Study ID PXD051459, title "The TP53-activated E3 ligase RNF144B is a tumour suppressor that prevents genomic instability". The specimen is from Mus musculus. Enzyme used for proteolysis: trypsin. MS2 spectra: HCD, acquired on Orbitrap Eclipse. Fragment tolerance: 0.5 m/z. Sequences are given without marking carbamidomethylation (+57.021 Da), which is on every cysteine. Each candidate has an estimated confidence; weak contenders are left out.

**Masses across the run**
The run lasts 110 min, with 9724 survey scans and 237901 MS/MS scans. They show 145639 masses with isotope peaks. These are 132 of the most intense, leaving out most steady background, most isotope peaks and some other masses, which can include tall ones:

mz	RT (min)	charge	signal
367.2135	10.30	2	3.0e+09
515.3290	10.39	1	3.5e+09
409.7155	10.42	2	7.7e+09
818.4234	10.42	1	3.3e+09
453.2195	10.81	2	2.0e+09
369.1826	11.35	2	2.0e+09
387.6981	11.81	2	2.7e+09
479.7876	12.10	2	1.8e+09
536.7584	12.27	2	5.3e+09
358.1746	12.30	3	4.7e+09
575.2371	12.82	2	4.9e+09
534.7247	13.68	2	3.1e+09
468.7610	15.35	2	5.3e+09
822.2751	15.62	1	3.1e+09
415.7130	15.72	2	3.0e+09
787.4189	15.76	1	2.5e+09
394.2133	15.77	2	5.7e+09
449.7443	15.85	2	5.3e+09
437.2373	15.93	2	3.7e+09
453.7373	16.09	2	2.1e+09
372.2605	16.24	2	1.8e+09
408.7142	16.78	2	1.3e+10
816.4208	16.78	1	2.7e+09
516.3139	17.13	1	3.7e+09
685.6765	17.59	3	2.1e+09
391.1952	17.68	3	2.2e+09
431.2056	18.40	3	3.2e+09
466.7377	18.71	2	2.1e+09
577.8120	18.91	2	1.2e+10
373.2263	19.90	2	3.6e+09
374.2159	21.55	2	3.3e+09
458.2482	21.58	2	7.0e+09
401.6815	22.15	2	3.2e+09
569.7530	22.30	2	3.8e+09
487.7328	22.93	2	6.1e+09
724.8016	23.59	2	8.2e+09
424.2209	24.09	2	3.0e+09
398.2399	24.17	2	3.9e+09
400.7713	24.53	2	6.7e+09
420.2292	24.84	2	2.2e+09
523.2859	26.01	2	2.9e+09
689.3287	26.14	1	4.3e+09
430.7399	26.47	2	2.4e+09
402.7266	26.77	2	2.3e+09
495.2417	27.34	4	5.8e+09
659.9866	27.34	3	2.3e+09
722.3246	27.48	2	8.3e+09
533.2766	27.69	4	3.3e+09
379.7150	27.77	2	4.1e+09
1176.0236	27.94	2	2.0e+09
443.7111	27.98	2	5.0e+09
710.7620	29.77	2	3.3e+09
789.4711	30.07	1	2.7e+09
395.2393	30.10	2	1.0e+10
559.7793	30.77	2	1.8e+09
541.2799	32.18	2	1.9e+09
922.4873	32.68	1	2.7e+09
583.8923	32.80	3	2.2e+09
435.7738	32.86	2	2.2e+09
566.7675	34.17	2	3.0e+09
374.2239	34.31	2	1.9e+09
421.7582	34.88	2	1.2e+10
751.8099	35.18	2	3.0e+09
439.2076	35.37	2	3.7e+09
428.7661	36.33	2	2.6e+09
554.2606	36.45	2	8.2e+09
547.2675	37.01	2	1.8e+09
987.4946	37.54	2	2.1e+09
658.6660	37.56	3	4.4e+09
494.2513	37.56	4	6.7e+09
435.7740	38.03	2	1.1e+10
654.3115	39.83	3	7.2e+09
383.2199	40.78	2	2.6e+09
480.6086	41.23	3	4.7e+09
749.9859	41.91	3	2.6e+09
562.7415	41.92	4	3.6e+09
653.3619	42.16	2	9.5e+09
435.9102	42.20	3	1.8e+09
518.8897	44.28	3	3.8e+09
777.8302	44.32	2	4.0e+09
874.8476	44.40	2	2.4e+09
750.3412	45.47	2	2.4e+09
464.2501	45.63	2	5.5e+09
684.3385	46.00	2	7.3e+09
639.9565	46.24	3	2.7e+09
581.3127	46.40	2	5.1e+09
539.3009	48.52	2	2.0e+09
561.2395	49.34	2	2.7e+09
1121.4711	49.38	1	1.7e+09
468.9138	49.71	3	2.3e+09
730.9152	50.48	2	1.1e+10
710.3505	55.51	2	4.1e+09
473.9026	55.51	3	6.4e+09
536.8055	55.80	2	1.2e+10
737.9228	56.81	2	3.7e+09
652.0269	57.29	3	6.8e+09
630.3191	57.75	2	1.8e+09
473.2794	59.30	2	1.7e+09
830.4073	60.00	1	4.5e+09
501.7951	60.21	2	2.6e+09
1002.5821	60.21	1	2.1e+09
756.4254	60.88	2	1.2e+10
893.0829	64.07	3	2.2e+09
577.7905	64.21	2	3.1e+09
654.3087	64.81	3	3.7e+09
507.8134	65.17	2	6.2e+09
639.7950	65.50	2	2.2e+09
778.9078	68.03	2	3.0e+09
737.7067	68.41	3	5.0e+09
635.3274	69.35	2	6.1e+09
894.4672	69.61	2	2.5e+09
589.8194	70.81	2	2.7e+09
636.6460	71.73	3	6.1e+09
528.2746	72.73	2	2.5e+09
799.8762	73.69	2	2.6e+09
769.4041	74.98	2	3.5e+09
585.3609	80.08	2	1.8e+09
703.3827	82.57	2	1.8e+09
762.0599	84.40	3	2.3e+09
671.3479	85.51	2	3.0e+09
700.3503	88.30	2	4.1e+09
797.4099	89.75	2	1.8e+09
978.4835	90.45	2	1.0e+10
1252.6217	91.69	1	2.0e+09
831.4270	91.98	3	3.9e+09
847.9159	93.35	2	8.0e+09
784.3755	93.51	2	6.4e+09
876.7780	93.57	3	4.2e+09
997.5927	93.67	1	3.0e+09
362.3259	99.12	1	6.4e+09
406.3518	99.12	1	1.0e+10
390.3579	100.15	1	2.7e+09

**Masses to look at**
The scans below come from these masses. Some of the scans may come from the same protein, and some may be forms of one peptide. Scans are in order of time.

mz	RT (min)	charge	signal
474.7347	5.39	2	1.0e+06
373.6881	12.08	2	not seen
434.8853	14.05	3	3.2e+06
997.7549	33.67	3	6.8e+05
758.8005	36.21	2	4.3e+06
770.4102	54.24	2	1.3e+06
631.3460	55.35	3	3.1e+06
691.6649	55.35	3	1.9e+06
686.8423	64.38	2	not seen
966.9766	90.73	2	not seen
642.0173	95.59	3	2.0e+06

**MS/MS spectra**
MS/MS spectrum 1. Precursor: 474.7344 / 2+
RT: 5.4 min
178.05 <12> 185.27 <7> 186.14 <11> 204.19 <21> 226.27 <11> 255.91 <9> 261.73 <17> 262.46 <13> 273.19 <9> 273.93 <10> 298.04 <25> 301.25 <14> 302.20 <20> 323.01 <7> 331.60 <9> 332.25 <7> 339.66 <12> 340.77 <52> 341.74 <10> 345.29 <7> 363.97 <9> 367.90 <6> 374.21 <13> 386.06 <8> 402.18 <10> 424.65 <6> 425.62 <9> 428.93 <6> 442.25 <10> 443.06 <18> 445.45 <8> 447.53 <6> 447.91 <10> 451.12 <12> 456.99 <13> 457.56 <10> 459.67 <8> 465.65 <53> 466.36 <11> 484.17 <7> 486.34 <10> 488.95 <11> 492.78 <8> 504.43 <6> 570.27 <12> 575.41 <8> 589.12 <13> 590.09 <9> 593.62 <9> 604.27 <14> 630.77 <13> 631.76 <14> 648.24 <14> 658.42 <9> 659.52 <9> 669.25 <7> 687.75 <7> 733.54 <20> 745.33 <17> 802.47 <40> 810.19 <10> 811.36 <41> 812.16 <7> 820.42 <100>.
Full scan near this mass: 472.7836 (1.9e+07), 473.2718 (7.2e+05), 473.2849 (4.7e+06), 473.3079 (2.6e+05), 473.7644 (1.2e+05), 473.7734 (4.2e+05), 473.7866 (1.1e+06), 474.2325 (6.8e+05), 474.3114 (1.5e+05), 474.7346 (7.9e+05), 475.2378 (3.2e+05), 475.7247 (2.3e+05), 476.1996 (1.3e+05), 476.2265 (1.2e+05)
Assignment: KSEDDGIGK
ID confidence: 0.99
From: Ubiquitin-conjugating enzyme E2 Q1 (Ube2q1, Q7TSS2)
Peaks accounted for: 186.14 [y2-H2O], 204.19 [y2], 345.29 [b3], 374.21 [y4], 442.25 [b4-H2O], 465.65 [parent-H2O 2+], 604.27 [y6], 745.33 [b7], 802.47 [b8], 820.42 [y8]

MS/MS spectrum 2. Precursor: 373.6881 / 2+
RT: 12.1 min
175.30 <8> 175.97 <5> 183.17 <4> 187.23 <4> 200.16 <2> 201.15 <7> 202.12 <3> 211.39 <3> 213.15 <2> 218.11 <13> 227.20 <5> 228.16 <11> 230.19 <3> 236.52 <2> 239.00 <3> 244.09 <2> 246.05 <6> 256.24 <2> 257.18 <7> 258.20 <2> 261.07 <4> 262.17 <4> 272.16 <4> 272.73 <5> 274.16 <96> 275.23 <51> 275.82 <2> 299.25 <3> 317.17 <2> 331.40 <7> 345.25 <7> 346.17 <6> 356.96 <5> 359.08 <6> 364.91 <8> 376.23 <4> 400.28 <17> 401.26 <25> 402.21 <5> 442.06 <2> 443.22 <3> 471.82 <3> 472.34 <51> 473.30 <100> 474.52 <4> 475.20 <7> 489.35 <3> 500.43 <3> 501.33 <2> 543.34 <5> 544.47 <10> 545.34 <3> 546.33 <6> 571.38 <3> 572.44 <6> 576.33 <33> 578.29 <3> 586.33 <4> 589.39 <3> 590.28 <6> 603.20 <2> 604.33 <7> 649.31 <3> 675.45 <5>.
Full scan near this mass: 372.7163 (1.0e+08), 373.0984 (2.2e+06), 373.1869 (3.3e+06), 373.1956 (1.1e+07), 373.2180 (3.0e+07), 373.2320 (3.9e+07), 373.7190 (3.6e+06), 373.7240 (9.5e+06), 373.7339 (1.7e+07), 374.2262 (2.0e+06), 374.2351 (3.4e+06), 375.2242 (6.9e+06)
Assignment: AEAEAQK
ID confidence: 0.95
From: RNA-binding Raly-like protein (Ralyl, Q8BTF8)
Peaks accounted for: 183.17 [b2-H2O], 201.15 [b2], 257.18 [y2-H2O], 272.16 [b3], 275.23 [y2], 401.26 [b4], 402.21 [b4 isotope], 472.34 [b5], 546.33 [y5], 675.45 [y6]

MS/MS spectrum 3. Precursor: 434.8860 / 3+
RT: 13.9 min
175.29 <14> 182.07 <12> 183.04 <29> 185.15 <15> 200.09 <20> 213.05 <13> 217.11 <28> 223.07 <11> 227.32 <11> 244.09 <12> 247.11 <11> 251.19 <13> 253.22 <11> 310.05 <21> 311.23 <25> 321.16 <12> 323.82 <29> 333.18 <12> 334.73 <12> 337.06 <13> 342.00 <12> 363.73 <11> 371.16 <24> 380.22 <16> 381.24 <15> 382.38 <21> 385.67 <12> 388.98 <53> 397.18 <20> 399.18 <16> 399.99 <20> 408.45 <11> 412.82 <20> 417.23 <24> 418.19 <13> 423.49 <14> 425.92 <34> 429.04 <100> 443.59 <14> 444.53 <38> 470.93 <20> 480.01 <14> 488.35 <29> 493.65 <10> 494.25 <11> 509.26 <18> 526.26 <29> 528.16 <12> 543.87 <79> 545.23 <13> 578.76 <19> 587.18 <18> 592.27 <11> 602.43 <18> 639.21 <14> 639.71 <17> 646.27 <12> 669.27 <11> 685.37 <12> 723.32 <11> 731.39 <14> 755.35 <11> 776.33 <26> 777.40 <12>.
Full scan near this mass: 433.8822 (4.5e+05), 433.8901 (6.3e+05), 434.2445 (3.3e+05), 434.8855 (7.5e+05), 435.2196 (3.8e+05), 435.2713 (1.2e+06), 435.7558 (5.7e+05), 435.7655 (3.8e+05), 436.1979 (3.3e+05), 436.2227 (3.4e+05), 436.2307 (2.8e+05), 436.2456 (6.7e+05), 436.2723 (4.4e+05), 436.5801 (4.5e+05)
Assignment: QAQAQHLESYK
ID confidence: 0.99
From: Dysbindin (Dtnbp1, Q91WZ8)
Peaks accounted for: 182.07 [b2-H2O], 183.04 [b2-NH3], 200.09 [b2], 310.05 [y2], 388.98 [y6 2+ or b7 2+], 397.18 [y3], 399.18 [b4], 429.04 [parent-H2O 3+], 488.35 [y8 2+ or b9-H2O 2+], 526.26 [y4], 578.76 [b10 2+ or y10-H2O 2+], 776.33 [y6]

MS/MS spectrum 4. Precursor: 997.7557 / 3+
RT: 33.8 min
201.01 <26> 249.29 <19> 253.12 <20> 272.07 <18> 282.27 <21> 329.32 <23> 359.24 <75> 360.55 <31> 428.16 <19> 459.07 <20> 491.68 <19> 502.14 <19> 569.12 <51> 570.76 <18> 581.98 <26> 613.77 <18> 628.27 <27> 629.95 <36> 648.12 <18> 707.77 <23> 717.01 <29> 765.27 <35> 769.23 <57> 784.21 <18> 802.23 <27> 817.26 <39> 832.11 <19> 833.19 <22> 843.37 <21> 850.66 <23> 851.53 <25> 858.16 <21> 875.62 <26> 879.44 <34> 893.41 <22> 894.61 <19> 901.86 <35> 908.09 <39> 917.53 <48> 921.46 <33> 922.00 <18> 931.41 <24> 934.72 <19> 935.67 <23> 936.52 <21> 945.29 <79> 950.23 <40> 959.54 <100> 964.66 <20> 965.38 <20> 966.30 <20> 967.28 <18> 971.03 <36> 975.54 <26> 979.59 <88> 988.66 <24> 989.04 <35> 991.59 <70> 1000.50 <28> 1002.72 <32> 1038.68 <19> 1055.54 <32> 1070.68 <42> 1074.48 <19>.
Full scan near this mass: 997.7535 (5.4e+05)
Assignment: RTSPSEGAMANDESAEVMGDGESAHDSPR with an M+1 precursor
ID confidence: 0.70
From: GTPase-activating protein and VPS9 domain-containing protein 1 (Gapvd1, Q6PAR5), if the peptide is right
Peaks accounted for: 272.07 [y2], 359.24 [y3], 629.95 [y12 2+], 769.23 [y7], 817.26 [b16 2+], 850.66 [y25 3+], 858.16 [b17-H2O 2+], 917.53 [b9], 945.29 [y18 2+], 988.66 [b10], 991.59 [parent-H2O 3+], 1070.68 [y10]

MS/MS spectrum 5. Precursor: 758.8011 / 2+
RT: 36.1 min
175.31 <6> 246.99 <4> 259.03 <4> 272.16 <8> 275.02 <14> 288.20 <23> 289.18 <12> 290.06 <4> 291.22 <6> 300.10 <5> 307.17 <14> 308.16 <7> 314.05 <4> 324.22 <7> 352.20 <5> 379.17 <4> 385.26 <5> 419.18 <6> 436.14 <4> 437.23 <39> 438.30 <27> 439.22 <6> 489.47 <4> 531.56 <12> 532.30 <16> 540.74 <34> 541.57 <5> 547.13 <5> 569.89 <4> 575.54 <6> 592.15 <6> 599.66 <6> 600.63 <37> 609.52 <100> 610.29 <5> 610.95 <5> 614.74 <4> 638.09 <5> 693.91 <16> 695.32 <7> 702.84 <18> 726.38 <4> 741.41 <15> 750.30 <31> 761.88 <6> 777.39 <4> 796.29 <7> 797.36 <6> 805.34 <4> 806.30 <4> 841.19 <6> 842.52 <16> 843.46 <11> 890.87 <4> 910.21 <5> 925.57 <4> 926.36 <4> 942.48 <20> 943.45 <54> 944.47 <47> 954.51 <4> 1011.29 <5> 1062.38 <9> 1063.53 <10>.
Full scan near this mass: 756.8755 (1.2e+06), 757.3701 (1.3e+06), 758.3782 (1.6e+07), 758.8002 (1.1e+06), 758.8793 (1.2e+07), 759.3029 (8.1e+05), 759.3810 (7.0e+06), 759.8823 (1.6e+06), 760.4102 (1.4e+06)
Assignment: unidentified

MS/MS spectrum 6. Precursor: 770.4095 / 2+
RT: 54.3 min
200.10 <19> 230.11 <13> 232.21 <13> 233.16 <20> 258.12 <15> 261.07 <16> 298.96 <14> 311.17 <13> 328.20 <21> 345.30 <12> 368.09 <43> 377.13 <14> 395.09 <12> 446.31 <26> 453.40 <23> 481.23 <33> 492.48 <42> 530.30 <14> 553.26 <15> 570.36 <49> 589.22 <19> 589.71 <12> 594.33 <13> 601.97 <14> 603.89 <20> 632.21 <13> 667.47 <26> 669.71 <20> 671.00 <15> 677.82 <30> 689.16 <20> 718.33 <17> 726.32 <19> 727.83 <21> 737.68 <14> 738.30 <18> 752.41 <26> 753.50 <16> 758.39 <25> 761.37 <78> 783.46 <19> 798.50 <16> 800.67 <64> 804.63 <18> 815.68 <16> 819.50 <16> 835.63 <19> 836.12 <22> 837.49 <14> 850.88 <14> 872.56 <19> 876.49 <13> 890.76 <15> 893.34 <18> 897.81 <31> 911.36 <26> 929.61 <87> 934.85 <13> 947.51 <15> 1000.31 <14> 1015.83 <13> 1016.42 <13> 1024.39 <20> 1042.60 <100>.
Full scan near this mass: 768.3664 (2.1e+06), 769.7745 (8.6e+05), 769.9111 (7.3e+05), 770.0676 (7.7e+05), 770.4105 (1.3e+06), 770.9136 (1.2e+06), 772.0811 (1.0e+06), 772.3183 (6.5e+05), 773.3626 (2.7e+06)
Assignment: QAQGLLETEPLQGR
ID confidence: 0.99
From: Tumor protein D53 (Tpd52l1, O54818)
Peaks accounted for: 200.10 [b2], 232.21 [y2], 311.17 [b3-NH3], 328.20 [b3], 481.23 [b5-NH3], 570.36 [y5], 594.33 [b6-NH3], 671.00 [y12 2+], 761.37 [parent-H2O 2+], 783.46 [y7-NH3], 800.67 [y7], 929.61 [y8], 1042.60 [y9]

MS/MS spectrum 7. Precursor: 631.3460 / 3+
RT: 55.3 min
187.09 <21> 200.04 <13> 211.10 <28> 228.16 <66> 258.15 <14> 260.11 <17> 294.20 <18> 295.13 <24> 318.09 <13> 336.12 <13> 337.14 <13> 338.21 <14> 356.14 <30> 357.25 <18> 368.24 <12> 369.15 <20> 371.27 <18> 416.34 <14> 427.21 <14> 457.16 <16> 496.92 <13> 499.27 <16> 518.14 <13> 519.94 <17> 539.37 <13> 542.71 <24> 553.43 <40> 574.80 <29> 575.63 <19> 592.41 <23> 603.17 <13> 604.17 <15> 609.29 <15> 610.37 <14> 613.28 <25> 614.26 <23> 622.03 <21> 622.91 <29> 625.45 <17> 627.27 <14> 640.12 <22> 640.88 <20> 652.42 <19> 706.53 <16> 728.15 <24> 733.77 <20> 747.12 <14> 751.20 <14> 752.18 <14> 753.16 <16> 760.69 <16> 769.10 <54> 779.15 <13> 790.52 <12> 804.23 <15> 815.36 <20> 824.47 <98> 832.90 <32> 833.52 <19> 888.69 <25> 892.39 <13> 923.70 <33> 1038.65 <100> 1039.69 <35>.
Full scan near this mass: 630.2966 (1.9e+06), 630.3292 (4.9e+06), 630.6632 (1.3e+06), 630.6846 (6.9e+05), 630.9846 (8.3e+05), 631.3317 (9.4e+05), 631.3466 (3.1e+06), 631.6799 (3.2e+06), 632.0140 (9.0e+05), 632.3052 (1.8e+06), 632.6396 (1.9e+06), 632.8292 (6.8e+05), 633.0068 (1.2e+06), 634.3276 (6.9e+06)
Assignment: VQQAGELQN[Deamidated]GTLVHGVLK
ID confidence: 0.98
From: Rhotekin (Rtkn, Q8C6B2)
Peaks accounted for: 211.10 [b2-NH3], 228.16 [b2], 260.11 [y2], 338.21 [b3-H2O], 356.14 [b3], 416.34 [y4], 427.21 [b4], 519.94 [y10 2+], 553.43 [y5], 613.28 [b6], 625.45 [parent-H2O 3+], 652.42 [y6], 733.77 [y14 2+], 769.10 [y15 2+], 832.90 [y16 2+], 923.70 [y9], 1038.65 [y10], 1039.69 [y10 isotope]

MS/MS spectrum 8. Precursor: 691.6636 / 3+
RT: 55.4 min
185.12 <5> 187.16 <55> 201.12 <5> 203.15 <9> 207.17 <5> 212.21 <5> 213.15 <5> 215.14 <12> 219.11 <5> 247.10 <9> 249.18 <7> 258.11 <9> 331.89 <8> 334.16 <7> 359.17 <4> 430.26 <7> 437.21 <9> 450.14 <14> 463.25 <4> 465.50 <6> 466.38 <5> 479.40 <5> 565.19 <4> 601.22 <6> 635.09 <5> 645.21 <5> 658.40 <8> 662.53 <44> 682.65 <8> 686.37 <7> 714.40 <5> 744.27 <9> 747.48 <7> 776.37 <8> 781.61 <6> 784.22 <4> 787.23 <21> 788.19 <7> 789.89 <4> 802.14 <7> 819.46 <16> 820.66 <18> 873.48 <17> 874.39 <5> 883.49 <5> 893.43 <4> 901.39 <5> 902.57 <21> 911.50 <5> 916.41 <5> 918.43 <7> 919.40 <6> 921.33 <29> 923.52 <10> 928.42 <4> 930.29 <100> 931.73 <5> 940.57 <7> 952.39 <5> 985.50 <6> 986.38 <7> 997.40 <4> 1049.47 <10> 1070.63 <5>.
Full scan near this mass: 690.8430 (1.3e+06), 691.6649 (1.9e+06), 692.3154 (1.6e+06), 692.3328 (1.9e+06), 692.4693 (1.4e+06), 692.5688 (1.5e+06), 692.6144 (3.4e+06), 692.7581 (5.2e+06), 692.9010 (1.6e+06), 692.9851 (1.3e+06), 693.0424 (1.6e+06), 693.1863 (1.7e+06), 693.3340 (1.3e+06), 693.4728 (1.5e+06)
Assignment: TIGSFGHDLSQGPNPDFQR
ID confidence: 0.99
From: Pyridoxal phosphate homeostasis protein (Plpbp, Q9Z2Y8)
Peaks accounted for: 187.16 [a2], 215.14 [b2], 331.89 [y5 2+], 359.17 [b4], 437.21 [y7 2+], 450.14 [y3], 565.19 [y4], 658.40 [y18 3+], 662.53 [y5], 776.37 [y6], 873.48 [y7], 874.39 [y7 isotope], 901.39 [y16 2+], 928.42 [b9], 930.29 [y8 or y17 2+]

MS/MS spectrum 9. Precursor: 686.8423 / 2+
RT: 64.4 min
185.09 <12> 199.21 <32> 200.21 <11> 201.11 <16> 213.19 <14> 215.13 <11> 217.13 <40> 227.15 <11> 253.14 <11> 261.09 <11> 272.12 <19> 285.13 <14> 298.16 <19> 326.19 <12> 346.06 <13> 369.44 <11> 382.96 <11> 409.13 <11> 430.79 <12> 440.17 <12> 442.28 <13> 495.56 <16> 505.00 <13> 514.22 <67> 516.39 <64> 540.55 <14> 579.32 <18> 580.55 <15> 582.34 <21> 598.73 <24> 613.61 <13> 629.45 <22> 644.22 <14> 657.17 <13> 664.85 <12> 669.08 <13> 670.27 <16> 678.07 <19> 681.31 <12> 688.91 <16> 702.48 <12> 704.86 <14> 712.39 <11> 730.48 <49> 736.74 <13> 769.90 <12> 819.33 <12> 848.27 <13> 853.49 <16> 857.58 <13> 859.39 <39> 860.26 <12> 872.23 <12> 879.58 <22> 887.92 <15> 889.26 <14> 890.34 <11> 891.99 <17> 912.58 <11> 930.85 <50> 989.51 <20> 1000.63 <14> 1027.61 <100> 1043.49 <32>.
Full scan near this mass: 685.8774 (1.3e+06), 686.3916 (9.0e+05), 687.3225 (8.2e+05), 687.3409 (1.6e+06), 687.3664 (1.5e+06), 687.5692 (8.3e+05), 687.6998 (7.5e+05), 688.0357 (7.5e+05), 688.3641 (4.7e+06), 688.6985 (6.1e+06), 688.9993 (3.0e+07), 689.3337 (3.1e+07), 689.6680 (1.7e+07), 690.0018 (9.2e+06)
Assignment: TDEPAETLPLMR
ID confidence: 0.99
From: E3 ubiquitin-protein ligase RAD18 (Rad18, Q9QXK2)
Peaks accounted for: 199.21 [b2-H2O], 217.13 [b2], 346.06 [b3], 514.22 [b5], 516.39 [y4], 629.45 [y5], 678.07 [parent-H2O 2+], 730.48 [y6], 857.58 [b8], 859.39 [y7], 860.26 [y7 isotope], 912.58 [y8-H2O], 1027.61 [y9]

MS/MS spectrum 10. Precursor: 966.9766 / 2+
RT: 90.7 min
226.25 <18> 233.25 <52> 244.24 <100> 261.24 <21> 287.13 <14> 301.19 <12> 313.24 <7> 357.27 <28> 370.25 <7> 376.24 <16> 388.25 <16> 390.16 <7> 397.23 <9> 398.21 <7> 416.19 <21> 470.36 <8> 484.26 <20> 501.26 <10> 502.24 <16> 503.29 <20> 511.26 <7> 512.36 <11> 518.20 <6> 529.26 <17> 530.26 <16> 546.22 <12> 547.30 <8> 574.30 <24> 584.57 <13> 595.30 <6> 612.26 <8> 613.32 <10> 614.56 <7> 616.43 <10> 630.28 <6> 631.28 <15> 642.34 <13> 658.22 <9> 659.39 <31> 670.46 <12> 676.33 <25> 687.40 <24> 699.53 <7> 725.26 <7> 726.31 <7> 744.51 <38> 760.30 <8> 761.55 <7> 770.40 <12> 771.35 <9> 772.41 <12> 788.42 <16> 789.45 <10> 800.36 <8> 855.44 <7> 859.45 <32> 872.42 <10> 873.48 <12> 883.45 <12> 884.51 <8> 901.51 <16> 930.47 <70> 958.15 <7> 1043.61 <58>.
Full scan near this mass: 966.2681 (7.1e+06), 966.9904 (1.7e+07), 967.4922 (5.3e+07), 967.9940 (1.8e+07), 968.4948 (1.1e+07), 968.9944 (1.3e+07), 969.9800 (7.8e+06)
Assignment: EMELLGSVAKSESVPEVE
ID confidence: 0.95
From: Protein diaphanous homolog 3 (Diaph3, Q9Z207)
Peaks accounted for: 233.25 [a2], 261.24 [b2], 376.24 [y3], 390.16 [b3], 503.29 [b4], 616.43 [b5], 659.39 [y6], 760.30 [b7], 770.40 [y7-H2O], 788.42 [y7], 789.45 [y7 isotope], 859.45 [b8], 930.47 [b9], 958.15 [parent-H2O 2+]

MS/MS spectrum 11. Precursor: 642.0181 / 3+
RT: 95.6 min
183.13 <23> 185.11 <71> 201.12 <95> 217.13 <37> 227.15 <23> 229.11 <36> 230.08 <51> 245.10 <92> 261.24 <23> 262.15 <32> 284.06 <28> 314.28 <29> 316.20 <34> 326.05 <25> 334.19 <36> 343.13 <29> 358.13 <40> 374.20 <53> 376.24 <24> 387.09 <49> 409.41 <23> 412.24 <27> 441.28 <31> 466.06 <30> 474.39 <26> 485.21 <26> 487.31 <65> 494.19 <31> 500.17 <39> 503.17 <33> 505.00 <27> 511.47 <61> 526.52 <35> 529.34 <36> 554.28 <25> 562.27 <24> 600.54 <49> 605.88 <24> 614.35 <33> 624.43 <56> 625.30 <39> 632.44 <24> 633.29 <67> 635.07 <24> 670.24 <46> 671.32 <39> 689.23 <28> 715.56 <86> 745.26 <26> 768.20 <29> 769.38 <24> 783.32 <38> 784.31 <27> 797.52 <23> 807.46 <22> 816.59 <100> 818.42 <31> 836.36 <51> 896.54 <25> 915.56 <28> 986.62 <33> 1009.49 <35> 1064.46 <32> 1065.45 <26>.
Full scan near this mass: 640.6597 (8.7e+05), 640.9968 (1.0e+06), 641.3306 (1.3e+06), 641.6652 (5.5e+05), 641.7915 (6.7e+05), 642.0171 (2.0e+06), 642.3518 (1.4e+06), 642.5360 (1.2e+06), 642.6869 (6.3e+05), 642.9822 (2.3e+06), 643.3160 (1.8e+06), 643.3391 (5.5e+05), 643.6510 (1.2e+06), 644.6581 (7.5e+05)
Assignment: AIEPLDDIAAVTDILAQR
ID confidence: 0.99
From: Rhotekin (Rtkn, Q8C6B2)
Peaks accounted for: 185.11 [b2], 314.28 [b3], 374.20 [y3], 487.31 [y4], 494.19 [y9 2+], 529.34 [y10 2+], 600.54 [y5], 715.56 [y6], 816.59 [y7], 915.56 [y8], 986.62 [y9], 1009.49 [b10]

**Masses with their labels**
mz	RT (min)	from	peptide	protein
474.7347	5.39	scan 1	KSEDDGIGK	Ube2q1
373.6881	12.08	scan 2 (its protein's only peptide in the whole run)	AEAEAQK	Ralyl (rests on one peptide)
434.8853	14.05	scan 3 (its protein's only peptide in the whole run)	QAQAQHLESYK	Dtnbp1 (rests on one peptide)
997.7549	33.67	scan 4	RTSPSEGAMANDESAEVMGDGESAHDSPR with an M+1 precursor (uncertain)	Gapvd1, if the peptide is right
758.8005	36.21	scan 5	unknown	-
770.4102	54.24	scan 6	QAQGLLETEPLQGR	Tpd52l1
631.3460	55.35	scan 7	VQQAGELQN[Deamidated]GTLVHGVLK	Rtkn
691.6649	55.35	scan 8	TIGSFGHDLSQGPNPDFQR	Plpbp
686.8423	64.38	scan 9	TDEPAETLPLMR	Rad18
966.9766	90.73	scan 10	EMELLGSVAKSESVPEVE	Diaph3
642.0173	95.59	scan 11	AIEPLDDIAAVTDILAQR	Rtkn

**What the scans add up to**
- Scans 7 and 11: 2 peptides of Rhotekin (Rtkn, Q8C6B2). These scans cover residues 318-335 and 454-471 of its 564 residues.